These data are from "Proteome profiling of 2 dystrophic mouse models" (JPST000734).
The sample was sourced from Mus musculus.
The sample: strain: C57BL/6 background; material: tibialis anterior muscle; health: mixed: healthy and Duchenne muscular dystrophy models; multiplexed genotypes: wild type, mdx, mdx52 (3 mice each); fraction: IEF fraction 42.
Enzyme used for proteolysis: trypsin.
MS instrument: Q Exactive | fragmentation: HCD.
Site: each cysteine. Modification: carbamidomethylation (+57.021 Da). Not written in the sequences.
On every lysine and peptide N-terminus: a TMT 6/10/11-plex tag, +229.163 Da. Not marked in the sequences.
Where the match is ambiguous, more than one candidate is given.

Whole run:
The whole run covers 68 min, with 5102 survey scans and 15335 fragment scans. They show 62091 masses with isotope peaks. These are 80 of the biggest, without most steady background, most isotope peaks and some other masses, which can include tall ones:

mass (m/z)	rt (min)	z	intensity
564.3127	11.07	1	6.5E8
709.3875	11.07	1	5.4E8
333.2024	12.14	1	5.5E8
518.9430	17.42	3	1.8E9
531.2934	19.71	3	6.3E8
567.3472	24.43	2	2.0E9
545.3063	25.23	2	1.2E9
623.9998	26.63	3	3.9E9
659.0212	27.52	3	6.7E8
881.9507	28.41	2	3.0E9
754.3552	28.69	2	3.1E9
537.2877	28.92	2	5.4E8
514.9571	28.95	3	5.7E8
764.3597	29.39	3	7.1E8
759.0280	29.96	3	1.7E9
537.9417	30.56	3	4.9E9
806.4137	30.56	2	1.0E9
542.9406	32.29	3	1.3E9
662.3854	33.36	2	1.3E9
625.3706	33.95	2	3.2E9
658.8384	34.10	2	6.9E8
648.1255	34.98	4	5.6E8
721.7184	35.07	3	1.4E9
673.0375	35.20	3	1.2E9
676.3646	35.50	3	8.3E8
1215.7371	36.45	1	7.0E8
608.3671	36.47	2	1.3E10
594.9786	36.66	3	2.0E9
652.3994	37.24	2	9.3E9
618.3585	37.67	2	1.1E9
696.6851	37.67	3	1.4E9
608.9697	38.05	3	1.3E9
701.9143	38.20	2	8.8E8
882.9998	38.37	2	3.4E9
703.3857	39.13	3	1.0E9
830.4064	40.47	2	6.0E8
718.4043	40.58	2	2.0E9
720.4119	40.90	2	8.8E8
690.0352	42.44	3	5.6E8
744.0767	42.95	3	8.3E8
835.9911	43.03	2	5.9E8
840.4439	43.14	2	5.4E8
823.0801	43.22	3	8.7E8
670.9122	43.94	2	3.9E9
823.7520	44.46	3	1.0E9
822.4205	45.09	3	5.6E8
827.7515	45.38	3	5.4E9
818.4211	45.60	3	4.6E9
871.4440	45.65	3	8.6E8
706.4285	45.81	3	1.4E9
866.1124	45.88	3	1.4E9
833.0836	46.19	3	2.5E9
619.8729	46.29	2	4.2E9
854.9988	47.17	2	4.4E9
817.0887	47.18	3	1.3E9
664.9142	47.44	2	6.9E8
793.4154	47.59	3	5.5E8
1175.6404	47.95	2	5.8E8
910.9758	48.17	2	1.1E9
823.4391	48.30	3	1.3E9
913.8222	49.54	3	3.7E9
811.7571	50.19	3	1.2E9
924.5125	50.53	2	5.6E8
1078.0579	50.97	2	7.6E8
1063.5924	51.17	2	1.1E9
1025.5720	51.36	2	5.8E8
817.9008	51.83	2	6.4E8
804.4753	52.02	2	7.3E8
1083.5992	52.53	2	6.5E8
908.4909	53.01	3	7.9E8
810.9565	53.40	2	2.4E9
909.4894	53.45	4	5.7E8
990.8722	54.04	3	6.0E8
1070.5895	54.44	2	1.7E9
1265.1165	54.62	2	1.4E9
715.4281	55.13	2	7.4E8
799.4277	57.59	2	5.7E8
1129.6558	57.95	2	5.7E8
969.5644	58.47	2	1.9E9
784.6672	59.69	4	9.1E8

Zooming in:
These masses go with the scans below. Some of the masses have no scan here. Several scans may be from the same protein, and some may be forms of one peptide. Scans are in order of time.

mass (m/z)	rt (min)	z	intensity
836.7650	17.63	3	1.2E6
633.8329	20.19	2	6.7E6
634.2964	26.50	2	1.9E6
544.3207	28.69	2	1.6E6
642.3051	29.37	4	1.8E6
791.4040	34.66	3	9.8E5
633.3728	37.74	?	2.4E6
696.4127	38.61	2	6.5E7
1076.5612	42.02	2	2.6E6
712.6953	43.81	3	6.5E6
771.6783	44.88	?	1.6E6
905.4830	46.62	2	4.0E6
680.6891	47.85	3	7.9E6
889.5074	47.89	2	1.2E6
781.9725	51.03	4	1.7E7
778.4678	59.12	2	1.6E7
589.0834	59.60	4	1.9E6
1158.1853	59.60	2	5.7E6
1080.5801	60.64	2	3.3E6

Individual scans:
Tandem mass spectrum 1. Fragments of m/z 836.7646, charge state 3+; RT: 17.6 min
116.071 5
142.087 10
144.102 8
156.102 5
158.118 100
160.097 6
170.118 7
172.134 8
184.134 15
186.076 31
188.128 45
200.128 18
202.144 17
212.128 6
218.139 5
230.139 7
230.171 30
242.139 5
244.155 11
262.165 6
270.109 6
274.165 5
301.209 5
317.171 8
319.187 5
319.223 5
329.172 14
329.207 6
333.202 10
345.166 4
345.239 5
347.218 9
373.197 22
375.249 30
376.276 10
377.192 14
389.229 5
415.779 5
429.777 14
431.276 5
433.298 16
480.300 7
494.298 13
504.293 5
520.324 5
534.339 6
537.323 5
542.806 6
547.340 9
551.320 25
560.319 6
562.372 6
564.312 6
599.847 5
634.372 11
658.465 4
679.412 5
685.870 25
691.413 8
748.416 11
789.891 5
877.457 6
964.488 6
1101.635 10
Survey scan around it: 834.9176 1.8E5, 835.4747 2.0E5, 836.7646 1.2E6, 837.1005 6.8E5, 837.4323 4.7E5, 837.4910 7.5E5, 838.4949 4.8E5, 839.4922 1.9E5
Shortlist:
1. AKAEENPGDSSSENSNGK - 99%
From: Cytoplasmic polyadenylation element-binding protein 4 (Cpeb4, Q7TN98)
Annotated peaks: y1 = 376.28, y2 = 433.30, y3 = 547.34, y4 = 634.37, y5 = 748.42, y6 = 877.46, y7 = 964.49, b1 = 301.21, b2 = 658.47, b4^2 = 429.78, b5^2 = 494.30, b6 = 1101.64, b6^2 = 551.32, b7^2 = 599.85, b9^2 = 685.87, b6-NH3^2 = 542.81, internal-PGD = 270.11, tag ion = 230.17

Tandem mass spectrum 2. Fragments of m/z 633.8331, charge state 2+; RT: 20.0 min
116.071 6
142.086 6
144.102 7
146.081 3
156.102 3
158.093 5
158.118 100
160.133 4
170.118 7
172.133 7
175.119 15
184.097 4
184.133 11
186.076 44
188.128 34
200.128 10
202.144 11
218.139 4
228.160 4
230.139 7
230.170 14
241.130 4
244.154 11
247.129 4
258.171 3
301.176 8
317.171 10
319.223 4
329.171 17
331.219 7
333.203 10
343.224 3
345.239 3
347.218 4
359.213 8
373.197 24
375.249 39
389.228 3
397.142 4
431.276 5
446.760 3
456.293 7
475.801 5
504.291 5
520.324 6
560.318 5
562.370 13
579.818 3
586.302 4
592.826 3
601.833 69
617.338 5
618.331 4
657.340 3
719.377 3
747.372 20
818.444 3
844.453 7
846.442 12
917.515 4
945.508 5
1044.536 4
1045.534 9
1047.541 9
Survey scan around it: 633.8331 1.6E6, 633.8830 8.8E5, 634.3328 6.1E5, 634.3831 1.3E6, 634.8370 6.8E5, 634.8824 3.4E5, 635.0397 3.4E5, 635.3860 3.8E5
Shortlist:
1. ETGTEVVM[Oxidation]R - 90%
From: Mitochondrial transcription rescue factor 1 (Mtres1, Q9CQF4)
Annotated peaks: y1 = 175.12, b1 = 359.21, b4 = 618.33, b5 = 747.37, b6 = 846.44, b7 = 945.51, y1-NH3 = 158.09, y4-CH4SO = 456.29, y8-CH4SO = 844.45, a1 = 331.22, a5 = 719.38, a6 = 818.44, a7 = 917.52, precursor-CH4SO^2 = 601.83, tag ion = 230.17

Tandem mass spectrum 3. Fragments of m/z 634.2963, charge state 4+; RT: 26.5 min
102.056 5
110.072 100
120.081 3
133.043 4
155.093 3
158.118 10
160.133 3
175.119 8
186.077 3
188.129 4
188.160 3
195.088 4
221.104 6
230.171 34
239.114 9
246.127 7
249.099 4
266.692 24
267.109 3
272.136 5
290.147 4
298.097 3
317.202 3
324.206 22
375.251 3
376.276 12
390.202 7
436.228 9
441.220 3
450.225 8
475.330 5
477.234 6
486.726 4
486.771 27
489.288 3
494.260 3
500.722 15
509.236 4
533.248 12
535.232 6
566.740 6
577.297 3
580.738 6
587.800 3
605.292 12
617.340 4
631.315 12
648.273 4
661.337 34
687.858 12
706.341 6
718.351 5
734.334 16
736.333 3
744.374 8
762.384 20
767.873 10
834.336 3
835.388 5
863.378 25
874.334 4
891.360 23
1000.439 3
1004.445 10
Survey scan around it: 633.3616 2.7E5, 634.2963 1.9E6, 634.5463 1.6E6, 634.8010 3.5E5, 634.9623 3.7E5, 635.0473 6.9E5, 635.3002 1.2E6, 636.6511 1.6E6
Shortlist:
1. CSQEEHCLSSDLD[Dehydrated]DDRK - 40%
2. CSQEEHCLSSDLDD[Dehydrated]DRK - 40%
From: LIM and cysteine-rich domains protein 1 (Lmcd1, Q8VEE1), if the peptide is right
Annotated peaks (top candidate): y1 = 376.28, y2^2 = 266.69, y3^2 = 324.21, y6^2 = 486.77, y8^2 = 587.80, y9^2 = 631.32, y10^2 = 687.86, y11^2 = 767.87, b1 = 390.20, b2 = 477.23, b3 = 605.29, b4 = 734.33, b5 = 863.38, b6 = 1000.44, b6^2 = 500.72, b7^2 = 580.74, a3 = 577.30, a4 = 706.34, a5 = 835.39, internal-EH-CO = 239.11, internal-EH-H2O = 249.10, internal-EH = 267.11, internal-DR = 272.14, internal-HC = 298.10, immonium E = 102.06, immonium H = 110.07, immonium C(cam) = 133.04, tag ion = 230.17

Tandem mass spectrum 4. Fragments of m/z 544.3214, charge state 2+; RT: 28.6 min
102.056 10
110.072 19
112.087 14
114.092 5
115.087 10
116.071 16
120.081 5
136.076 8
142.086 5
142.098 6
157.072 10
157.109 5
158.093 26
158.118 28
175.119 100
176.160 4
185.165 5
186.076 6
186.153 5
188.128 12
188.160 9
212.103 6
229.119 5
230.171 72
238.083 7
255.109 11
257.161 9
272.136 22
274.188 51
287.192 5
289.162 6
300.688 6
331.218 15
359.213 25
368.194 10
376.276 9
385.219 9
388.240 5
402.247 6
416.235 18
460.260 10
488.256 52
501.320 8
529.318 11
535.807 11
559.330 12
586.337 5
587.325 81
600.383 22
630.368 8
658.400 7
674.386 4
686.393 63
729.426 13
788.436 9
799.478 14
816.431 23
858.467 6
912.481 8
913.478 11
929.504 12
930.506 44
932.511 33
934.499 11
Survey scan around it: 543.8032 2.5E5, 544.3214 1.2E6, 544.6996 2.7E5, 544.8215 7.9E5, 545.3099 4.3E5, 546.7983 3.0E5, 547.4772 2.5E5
Shortlist:
1. EEVVLNR - 99%
From: Protein-tyrosine kinase 2-beta (Ptk2b, Q9QVP9)
Annotated peaks: y1 = 175.12, y2 = 289.16, y3 = 402.25, y4 = 501.32, y5 = 600.38, y6 = 729.43, b1 = 359.21, b2 = 488.26, b3 = 587.33, b4 = 686.39, b5 = 799.48, y1-H2O = 157.11, y1-NH3 = 158.09, y2-NH3 = 272.14, y3-NH3 = 385.22, a1 = 331.22, a2 = 460.26, a3 = 559.33, a4 = 658.40, precursor-NH3^2 = 535.81, internal-EV = 229.12, immonium E = 102.06, immonium R-NH3 = 112.09, tag ion = 230.17

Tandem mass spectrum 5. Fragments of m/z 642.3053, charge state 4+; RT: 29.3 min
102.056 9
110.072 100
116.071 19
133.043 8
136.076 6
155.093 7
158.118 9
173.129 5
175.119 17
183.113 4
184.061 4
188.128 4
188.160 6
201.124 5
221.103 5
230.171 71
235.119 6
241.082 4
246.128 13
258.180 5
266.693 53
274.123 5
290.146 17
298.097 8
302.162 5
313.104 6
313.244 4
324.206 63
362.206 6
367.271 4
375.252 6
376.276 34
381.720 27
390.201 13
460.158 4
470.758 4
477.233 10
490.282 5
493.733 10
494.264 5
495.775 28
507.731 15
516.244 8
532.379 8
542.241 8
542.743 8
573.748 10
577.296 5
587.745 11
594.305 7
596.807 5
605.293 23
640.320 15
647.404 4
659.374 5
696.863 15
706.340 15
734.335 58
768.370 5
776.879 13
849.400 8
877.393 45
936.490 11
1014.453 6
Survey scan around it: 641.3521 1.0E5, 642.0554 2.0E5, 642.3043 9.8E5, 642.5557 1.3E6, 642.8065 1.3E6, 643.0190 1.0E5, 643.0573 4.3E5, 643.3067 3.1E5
Shortlist:
1. CSQEE[Methyl]HCLSSDLDDDRK - 90%
From: LIM and cysteine-rich domains protein 1 (Lmcd1, Q8VEE1)
Annotated peaks: y1 = 376.28, y2 = 532.38, y2^2 = 266.69, y3 = 647.40, y3^2 = 324.21, y4^2 = 381.72, y6^2 = 495.78, y8^2 = 596.81, y9^2 = 640.32, y10^2 = 696.86, y11^2 = 776.88, b1 = 390.20, b2 = 477.23, b3 = 605.29, b4 = 734.34, b5 = 877.39, b6 = 1014.45, b6^2 = 507.73, b7^2 = 587.75, y2-NH3^2 = 258.18, y11-NH3^2 = 768.37, a1 = 362.21, a3 = 577.30, a4 = 706.34, a5 = 849.40, internal-LS-CO = 173.13, internal-LS-H2O = 183.11, internal-LS = 201.12, internal-CL-CO = 246.13, internal-CL = 274.12, internal-HC = 298.10, immonium E = 102.06, immonium H = 110.07, immonium C(cam) = 133.04, tag ion = 230.17

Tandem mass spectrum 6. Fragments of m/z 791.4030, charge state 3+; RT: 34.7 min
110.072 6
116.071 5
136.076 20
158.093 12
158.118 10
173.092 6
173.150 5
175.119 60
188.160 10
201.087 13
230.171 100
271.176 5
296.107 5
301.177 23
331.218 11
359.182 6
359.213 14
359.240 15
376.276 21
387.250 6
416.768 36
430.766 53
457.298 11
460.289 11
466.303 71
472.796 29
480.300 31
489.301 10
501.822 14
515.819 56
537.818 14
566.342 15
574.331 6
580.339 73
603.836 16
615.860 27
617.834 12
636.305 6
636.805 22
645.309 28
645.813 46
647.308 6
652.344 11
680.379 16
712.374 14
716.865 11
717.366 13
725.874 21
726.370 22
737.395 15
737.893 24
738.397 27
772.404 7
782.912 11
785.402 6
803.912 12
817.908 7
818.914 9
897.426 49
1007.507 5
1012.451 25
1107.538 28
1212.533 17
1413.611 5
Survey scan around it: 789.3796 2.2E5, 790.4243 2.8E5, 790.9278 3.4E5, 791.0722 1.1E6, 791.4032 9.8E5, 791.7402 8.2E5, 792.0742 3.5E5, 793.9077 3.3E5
Shortlist:
1. EKGSVAEAEDCYNTALR picked at isotope +1 - 99%
From: UDP-N-acetylglucosamine--peptide N-acetylglucosaminyltransferase 110 kDa subunit (Ogt, Q8CGY8)
Annotated peaks: y1 = 175.12, y3 = 359.24, y4 = 460.29, y5 = 574.33, y6 = 737.40, y7 = 897.43, y8 = 1012.45, y10 = 1212.53, b1 = 359.21, b3^2 = 387.25, b4^2 = 430.77, b5^2 = 480.30, b6^2 = 515.82, b7^2 = 580.34, b8^2 = 615.86, b9^2 = 680.38, b10^2 = 737.89, b11^2 = 817.91, y1-NH3 = 158.09, y2-NH3 = 271.18, a1 = 331.22, precursor-NH3^3 = 785.40, internal-TA = 173.09, internal-AE = 201.09, immonium Y = 136.08, tag ion = 230.17, b10^2 isotope = 738.40

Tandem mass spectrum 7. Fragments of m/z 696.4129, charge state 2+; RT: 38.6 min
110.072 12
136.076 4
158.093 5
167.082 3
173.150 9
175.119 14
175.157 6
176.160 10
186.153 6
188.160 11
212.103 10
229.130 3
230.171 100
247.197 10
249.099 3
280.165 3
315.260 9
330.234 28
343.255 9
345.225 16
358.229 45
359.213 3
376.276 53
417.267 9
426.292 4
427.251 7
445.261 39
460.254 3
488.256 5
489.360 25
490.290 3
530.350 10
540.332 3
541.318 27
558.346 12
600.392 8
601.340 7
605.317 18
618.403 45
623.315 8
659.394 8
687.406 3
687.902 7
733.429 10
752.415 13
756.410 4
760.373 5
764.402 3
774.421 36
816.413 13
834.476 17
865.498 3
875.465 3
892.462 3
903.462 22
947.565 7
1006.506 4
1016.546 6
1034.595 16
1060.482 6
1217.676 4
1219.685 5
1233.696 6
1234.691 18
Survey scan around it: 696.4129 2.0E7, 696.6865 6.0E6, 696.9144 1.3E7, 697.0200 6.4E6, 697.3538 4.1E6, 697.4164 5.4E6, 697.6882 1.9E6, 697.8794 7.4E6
Shortlist:
1. QSITDELK - 99%
From: Sarcolemmal membrane-associated protein (Slmap, Q3URD3)
Annotated peaks: y1 = 376.28, y2 = 489.36, y3 = 618.40, y4 = 733.43, y5 = 834.48, y6 = 947.57, y7 = 1034.60, b1 = 358.23, b2 = 445.26, b3 = 558.35, b4 = 659.39, b5 = 774.42, b6 = 903.46, b7 = 1016.55, y3-H2O = 600.39, b2-H2O = 427.25, b3-H2O = 540.33, b3-NH3 = 541.32, b5-H2O = 756.41, a1 = 330.23, a2 = 417.27, a3 = 530.35, a6 = 875.47, precursor-H2O^2 = 687.41, precursor-NH3^2 = 687.90, tag ion = 230.17
Further peaks fit a co-eluting peptide: IM[Oxidation]DPNIVGNEHYDVAR, 3+, precursor 696.69. Ions: y1 = 175.12, y3 = 345.23, y4 = 460.25, b2 = 490.29, b3 = 605.32, y5 = 623.32, y6 = 760.37, b5 = 816.41, y9 = 1060.48

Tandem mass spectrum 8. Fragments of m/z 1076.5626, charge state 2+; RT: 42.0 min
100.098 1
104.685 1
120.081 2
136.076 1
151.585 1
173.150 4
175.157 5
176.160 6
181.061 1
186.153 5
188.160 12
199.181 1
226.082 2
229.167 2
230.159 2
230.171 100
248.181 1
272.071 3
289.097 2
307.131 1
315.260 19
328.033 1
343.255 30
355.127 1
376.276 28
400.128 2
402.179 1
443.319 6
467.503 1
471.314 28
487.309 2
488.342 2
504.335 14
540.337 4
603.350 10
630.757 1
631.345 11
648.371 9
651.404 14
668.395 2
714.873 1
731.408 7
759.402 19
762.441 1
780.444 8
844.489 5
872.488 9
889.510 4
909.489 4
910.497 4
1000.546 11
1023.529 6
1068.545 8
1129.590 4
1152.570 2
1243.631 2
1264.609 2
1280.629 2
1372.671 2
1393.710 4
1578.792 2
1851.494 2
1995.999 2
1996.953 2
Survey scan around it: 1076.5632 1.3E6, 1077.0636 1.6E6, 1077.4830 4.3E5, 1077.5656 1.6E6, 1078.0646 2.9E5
Shortlist:
1. LQCQLQENEEFQK - 99%
From: Microtubule-actin cross-linking factor 1, isoforms 1/2/3/4 (Macf1, Q9QXZ0)
Annotated peaks: y1 = 376.28, y2 = 504.34, y3 = 651.40, y4 = 780.44, y5 = 909.49, y6 = 1023.53, y7 = 1152.57, y8 = 1280.63, y9 = 1393.71, b1 = 343.26, b2 = 471.31, b3 = 631.35, b4 = 759.40, b5 = 872.49, b6 = 1000.55, b7 = 1129.59, b8 = 1243.63, b9 = 1372.67, y2-NH3 = 487.31, y4-H2O = 762.44, a1 = 315.26, a2 = 443.32, a3 = 603.35, a4 = 731.41, a5 = 844.49, internal-QC = 289.10, internal-CQL = 402.18, immonium F = 120.08, tag ion = 230.17, y5 isotope = 910.50

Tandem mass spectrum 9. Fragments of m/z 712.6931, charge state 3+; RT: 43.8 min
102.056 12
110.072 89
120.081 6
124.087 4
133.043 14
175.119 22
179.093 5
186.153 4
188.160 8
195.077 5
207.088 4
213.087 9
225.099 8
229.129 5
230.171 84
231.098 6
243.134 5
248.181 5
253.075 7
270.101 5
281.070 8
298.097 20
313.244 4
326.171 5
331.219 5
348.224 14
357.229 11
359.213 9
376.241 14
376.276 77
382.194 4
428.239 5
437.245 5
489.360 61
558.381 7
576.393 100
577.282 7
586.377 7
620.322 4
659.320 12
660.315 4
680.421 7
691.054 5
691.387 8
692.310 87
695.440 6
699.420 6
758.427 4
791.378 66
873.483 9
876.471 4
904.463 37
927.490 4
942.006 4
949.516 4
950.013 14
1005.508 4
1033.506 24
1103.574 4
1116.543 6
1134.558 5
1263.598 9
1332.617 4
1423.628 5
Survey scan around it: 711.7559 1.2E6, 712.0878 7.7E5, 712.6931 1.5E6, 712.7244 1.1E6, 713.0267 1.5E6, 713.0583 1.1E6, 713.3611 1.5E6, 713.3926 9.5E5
Shortlist:
1. EW[Dioxidation]DVLETECHSLK - 90%
From: Sarcolemmal membrane-associated protein (Slmap, Q3URD3)
Annotated peaks: y1 = 376.28, y2 = 489.36, y3 = 576.39, y4^2 = 357.23, y5 = 873.48, y5^2 = 437.25, y7 = 1103.57, b1 = 359.21, b2 = 577.28, b3 = 692.31, b4 = 791.38, b5 = 904.46, b6 = 1033.51, b7 = 1134.56, b8 = 1263.60, b9 = 1423.63, y3-H2O = 558.38, y4-H2O = 695.44, y4-H2O^2 = 348.22, y5-H2O^2 = 428.24, b7-H2O = 1116.54, a1 = 331.22, a5 = 876.47, a6 = 1005.51, internal-HS-H2O = 207.09, internal-ET-H2O = 213.09, internal-HS = 225.10, internal-ET = 231.10, internal-LE = 243.13, internal-CH-CO = 270.10, internal-CH = 298.10, immonium E = 102.06, immonium H = 110.07, immonium C(cam) = 133.04, tag ion = 230.17

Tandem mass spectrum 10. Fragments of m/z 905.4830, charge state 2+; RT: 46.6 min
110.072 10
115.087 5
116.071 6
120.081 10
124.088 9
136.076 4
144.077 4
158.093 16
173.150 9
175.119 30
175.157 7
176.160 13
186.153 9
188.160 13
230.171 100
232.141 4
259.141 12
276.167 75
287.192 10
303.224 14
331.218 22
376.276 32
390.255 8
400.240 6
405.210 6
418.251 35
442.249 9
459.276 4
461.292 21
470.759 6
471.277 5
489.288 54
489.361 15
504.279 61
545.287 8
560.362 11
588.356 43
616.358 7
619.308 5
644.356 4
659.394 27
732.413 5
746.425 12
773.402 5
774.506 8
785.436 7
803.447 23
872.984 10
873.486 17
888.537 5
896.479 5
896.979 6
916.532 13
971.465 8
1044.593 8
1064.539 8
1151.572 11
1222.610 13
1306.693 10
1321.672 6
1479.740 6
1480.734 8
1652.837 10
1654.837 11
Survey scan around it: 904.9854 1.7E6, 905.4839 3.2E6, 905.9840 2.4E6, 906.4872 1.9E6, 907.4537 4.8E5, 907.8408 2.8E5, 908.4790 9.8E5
Shortlist:
1. TSAVASGLQFDVETR - 99%
From: WD repeat and FYVE domain-containing protein 2 (Wdfy2, Q8BUB4)
Annotated peaks: y1 = 175.12, y2 = 276.17, y3 = 405.21, y4 = 504.28, y5 = 619.31, y9 = 1064.54, y10 = 1151.57, y11 = 1222.61, y12 = 1321.67, y14 = 1479.74, b1 = 331.22, b2 = 418.25, b3 = 489.29, b4 = 588.36, b5 = 659.39, b6 = 746.43, b7 = 803.45, b8 = 916.53, b9 = 1044.59, b11 = 1306.69, y1-NH3 = 158.09, y2-NH3 = 259.14, b2-H2O = 400.24, b3-H2O = 471.28, b7-H2O = 785.44, a1 = 303.22, a2 = 390.26, a3 = 461.29, a4 = 560.36, a8 = 888.54, precursor-H2O^2 = 896.48, immonium F = 120.08, tag ion = 230.17, precursor-H2O^2 isotope = 896.98, y14 isotope = 1480.73

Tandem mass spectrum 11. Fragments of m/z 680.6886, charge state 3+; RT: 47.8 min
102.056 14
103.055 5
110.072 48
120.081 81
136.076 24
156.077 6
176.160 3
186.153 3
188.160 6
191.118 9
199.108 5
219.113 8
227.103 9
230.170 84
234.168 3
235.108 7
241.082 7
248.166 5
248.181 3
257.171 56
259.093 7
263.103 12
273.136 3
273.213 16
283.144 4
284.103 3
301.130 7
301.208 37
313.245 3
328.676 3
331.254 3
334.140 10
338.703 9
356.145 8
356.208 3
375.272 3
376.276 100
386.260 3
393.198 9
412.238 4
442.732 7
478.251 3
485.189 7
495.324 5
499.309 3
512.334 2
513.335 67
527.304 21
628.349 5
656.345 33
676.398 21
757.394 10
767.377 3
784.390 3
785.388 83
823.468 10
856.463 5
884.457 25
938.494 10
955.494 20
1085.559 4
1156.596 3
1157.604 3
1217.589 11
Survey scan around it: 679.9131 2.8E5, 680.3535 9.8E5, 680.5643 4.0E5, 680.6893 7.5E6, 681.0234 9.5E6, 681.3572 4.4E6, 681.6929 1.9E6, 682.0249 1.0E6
Shortlist:
1. APEEEVAFDFYHK - 99%
From: E3 ubiquitin-protein ligase UBR1 (Ubr1, O70481)
Annotated peaks: y1 = 376.28, y2 = 513.34, y2^2 = 257.17, y3 = 676.40, y3^2 = 338.70, y4 = 823.47, y4^2 = 412.24, y5 = 938.49, y6 = 1085.56, y7 = 1156.60, b1 = 301.21, b3 = 527.30, b4 = 656.35, b5 = 785.39, b6 = 884.46, b7 = 955.49, b9 = 1217.59, y2-H2O = 495.32, b5-H2O = 767.38, a1 = 273.21, a3 = 499.31, a4 = 628.35, a5 = 757.39, a6 = 856.46, internal-AF-CO = 191.12, internal-PE-CO = 199.11, internal-AF = 219.11, internal-PE = 227.10, internal-FD-CO = 235.11, internal-EE-H2O = 241.08, internal-EE = 259.09, internal-FD = 263.10, internal-YH-CO = 273.14, internal-YH = 301.13, internal-AFD = 334.14, internal-PEE = 356.15, internal-PEEE = 485.19, immonium E = 102.06, immonium H = 110.07, immonium F = 120.08, immonium Y = 136.08, tag ion = 230.17, y7 isotope = 1157.60

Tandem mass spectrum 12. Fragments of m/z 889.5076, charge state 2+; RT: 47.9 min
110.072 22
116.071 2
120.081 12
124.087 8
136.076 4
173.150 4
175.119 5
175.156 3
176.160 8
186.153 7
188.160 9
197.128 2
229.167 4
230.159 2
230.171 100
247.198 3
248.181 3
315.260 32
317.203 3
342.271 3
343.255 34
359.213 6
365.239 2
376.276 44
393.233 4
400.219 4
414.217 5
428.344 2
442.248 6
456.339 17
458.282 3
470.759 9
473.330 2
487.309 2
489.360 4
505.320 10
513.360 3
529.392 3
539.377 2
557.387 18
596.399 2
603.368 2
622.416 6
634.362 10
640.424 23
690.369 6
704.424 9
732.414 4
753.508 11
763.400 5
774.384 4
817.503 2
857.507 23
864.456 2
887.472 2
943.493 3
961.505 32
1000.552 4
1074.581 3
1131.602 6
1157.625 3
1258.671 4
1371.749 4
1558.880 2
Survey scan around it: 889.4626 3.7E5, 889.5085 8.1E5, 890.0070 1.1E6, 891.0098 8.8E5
Shortlist:
1. ILTM[Oxidation]IPTEEEK - 99%
From: FH1/FH2 domain-containing protein 3 (Fhod3, Q76LL6)
Annotated peaks: y1 = 376.28, y2 = 505.32, y3 = 634.36, y4 = 763.40, y5 = 864.46, y6 = 961.51, y7 = 1074.58, b1 = 343.26, b2 = 456.34, b3 = 557.39, b4 = 704.42, b5 = 817.50, y2-H2O = 487.31, y6-H2O = 943.49, y8-CH4SO = 1157.63, y9-CH4SO = 1258.67, b3-H2O = 539.38, b4-CH4SO = 640.42, b5-CH4SO = 753.51, a1 = 315.26, a2 = 428.34, a3 = 529.39, precursor-CH4SO^2 = 857.51, tag ion = 230.17

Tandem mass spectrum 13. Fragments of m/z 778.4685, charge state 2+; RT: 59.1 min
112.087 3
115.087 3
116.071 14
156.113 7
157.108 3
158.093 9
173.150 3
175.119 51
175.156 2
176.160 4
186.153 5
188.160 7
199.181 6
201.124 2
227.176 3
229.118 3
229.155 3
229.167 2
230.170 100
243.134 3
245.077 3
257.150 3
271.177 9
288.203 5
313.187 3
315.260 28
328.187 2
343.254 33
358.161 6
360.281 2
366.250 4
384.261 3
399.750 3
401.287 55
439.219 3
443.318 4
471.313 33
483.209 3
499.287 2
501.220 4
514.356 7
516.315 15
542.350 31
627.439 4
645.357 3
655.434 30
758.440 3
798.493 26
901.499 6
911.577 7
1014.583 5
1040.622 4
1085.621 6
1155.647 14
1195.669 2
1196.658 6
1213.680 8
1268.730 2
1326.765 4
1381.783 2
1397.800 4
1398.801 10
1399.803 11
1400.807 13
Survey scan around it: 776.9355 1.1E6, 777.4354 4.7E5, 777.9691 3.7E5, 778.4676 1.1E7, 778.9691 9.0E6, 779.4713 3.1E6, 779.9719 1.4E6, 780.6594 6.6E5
Shortlist:
1. IQAIE[Methyl]LEDLLR - 90%
From: Biglycan (Bgn, P28653)
Annotated peaks: y1 = 175.12, y2 = 288.20, y3 = 401.29, y4 = 516.32, y5 = 645.36, y6 = 758.44, y7 = 901.50, y8 = 1014.58, y9 = 1085.62, y10 = 1213.68, b1 = 343.25, b2 = 471.31, b3 = 542.35, b4 = 655.43, b5 = 798.49, b6 = 911.58, b7 = 1040.62, b8 = 1155.65, b9 = 1268.73, y1-H2O = 157.11, y1-NH3 = 158.09, y2-NH3 = 271.18, y3-NH3 = 384.26, y4-NH3 = 499.29, y10-H2O = 1195.67, y10-NH3 = 1196.66, a1 = 315.26, a2 = 443.32, a3 = 514.36, a4 = 627.44, internal-LL-CO = 199.18, internal-DL-CO = 201.12, internal-LL = 227.18, internal-DL = 229.12, internal-IE[Methyl]-CO = 229.16, internal-LE = 243.13, internal-ED = 245.08, internal-IE[Methyl] = 257.15, internal-QAI = 313.19, internal-AIE[Methyl] = 328.19, internal-LED = 358.16, internal-E[Methyl]LED = 501.22, immonium R-NH3 = 112.09, tag ion = 230.17

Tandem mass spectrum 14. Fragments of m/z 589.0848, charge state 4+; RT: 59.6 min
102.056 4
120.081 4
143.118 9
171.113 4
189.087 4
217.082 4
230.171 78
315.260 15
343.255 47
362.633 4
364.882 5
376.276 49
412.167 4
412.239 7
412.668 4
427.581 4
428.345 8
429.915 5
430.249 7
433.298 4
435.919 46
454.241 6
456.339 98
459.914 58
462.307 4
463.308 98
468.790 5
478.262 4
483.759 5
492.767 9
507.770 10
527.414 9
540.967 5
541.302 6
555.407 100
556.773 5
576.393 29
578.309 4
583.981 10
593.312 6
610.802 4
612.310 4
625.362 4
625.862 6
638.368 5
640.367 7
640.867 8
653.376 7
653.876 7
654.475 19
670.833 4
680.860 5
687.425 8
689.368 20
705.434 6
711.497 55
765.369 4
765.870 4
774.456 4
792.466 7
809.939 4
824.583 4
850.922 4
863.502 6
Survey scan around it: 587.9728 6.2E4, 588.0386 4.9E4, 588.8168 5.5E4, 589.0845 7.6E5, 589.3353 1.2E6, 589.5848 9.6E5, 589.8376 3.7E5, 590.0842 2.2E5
Shortlist:
1. ILVVGIGNSAADIASELSK with a potassium ion in place of a proton (+37.956 Da); the site is not settled - 90%
From: Dimethylaniline monooxygenase [N-oxide-forming] 2 (Fmo2, Q8K2I3)
Annotated peaks: y1 = 376.28, y2 = 463.31, y3 = 576.39, y4 = 705.43, y5 = 792.47, y6 = 863.50, y13^2 = 765.37, b1 = 343.26, b2 = 456.34, b3 = 555.41, b4 = 654.48, b5 = 711.50, b6 = 824.58, y4-H2O = 687.43, y5-H2O = 774.46, y8-NH3^2 = 556.77, y11-H2O^2 = 670.83, a1 = 315.26, a2 = 428.35, a3 = 527.41, internal-GI-CO = 143.12, internal-GI = 171.11, internal-SE-CO = 189.09, internal-SE = 217.08, immonium E = 102.06, tag ion = 230.17, y13^2 isotope = 765.87

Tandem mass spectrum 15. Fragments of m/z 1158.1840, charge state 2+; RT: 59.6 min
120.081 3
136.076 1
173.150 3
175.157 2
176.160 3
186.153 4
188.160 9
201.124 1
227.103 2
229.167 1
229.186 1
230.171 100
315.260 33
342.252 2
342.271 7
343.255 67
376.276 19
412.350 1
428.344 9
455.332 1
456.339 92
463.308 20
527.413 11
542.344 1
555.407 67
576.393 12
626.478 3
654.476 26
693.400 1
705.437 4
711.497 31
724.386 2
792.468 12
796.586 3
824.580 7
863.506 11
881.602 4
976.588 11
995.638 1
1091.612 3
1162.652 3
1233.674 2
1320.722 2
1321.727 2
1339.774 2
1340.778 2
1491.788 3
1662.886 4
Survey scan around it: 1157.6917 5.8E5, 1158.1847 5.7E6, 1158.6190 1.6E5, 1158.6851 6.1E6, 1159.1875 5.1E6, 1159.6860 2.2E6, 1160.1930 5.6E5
Compared with scan 14, this peptide measures about 37.96 Da lighter. Recurring here: that scan's b5, b6, y1, y2, y3, y4, y5 and y6.
Shortlist:
1. ILVVGIGNSAADIASELSK - 99%
From: Dimethylaniline monooxygenase [N-oxide-forming] 2 (Fmo2, Q8K2I3)
Annotated peaks: y1 = 376.28, y2 = 463.31, y3 = 576.39, y4 = 705.44, y5 = 792.47, y6 = 863.51, y7 = 976.59, y8 = 1091.61, y9 = 1162.65, y11 = 1320.72, y13 = 1491.79, b1 = 343.26, b2 = 456.34, b3 = 555.41, b4 = 654.48, b5 = 711.50, b6 = 824.58, b7 = 881.60, b8 = 995.64, b12 = 1339.77, a1 = 315.26, a2 = 428.34, a3 = 527.41, a4 = 626.48, a6 = 796.59, internal-LS = 201.12, tag ion = 230.17, y11 isotope = 1321.73, b12 isotope = 1340.78

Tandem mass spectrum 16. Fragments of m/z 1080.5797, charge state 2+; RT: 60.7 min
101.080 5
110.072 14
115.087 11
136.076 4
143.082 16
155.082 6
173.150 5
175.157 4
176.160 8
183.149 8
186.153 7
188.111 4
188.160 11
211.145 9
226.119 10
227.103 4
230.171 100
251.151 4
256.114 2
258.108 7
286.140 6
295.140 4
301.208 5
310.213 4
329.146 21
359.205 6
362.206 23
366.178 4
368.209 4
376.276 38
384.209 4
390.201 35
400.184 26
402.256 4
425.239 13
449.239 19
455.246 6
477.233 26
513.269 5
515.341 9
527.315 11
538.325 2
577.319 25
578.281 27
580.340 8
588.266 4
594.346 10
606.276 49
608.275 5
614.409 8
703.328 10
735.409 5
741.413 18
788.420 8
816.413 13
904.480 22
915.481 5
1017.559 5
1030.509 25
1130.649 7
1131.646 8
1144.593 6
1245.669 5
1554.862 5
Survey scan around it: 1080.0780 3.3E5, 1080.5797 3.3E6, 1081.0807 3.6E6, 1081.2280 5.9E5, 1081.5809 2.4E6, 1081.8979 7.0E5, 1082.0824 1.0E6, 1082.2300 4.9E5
Shortlist:
1. CSEPLVDLIYFW[Dioxidation]K - 90%
From: LIM and cysteine-rich domains protein 1 (Lmcd1, Q8VEE1)
Annotated peaks: y1 = 376.28, y2 = 594.35, y3 = 741.41, y4 = 904.48, y5 = 1017.56, y6 = 1130.65, y7 = 1245.67, b1 = 390.20, b2 = 477.23, b3 = 606.28, b4 = 703.33, b5 = 816.41, b6 = 915.48, b7 = 1030.51, y2-NH3 = 577.32, b3-H2O = 588.27, a1 = 362.21, a2 = 449.24, a3 = 578.28, a5 = 788.42, internal-PL-CO = 183.15, internal-PL = 211.15, internal-EP = 227.10, internal-PLV = 310.21, internal-PLVD = 425.24, internal-PLVDL = 538.33, immonium Y = 136.08, tag ion = 230.17, y6 isotope = 1131.65

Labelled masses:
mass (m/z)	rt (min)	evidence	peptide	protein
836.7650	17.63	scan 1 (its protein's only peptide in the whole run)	AKAEENPGDSSSENSNGK	Cpeb4 (rests on one peptide)
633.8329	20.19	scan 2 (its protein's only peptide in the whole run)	ETGTEVVM[Oxidation]R	Mtres1 (rests on one peptide)
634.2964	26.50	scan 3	CSQEEHCLSSDLD[Dehydrated]DDRK (only a guess)	Lmcd1, if the peptide is right
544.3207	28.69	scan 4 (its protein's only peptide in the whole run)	EEVVLNR	Ptk2b (rests on one peptide)
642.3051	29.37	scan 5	CSQEE[Methyl]HCLSSDLDDDRK	Lmcd1
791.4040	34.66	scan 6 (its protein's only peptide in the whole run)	EKGSVAEAEDCYNTALR picked at isotope +1	Ogt (rests on one peptide)
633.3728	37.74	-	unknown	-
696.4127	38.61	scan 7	QSITDELK	Slmap
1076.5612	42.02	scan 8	LQCQLQENEEFQK	Macf1
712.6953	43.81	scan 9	EW[Dioxidation]DVLETECHSLK	Slmap
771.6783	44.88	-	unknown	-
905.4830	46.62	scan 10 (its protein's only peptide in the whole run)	TSAVASGLQFDVETR	Wdfy2 (rests on one peptide)
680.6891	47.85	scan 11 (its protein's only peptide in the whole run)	APEEEVAFDFYHK	Ubr1 (rests on one peptide)
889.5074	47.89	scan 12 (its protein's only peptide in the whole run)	ILTM[Oxidation]IPTEEEK	Fhod3 (rests on one peptide)
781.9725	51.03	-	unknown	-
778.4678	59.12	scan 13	IQAIE[Methyl]LEDLLR	Bgn
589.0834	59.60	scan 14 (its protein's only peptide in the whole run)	ILVVGIGNSAADIASELSK, carrying a potassium ion in place of a proton (+37.956 Da) at an undetermined site	Fmo2 (rests on one peptide)
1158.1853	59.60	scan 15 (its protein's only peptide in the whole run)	ILVVGIGNSAADIASELSK	Fmo2 (rests on one peptide)
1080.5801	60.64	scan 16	CSEPLVDLIYFW[Dioxidation]K	Lmcd1

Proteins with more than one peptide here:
- Scans 5 and 16: 2 peptides of LIM and cysteine-rich domains protein 1 (Lmcd1, Q8VEE1). These scans cover residues 52-68 and 278-290 of its 365 residues. Scan 3 may belong here too.
- Scans 7 and 9: 2 peptides of Sarcolemmal membrane-associated protein (Slmap, Q3URD3). These scans cover residues 682-694 and 793-800 of its 845 residues.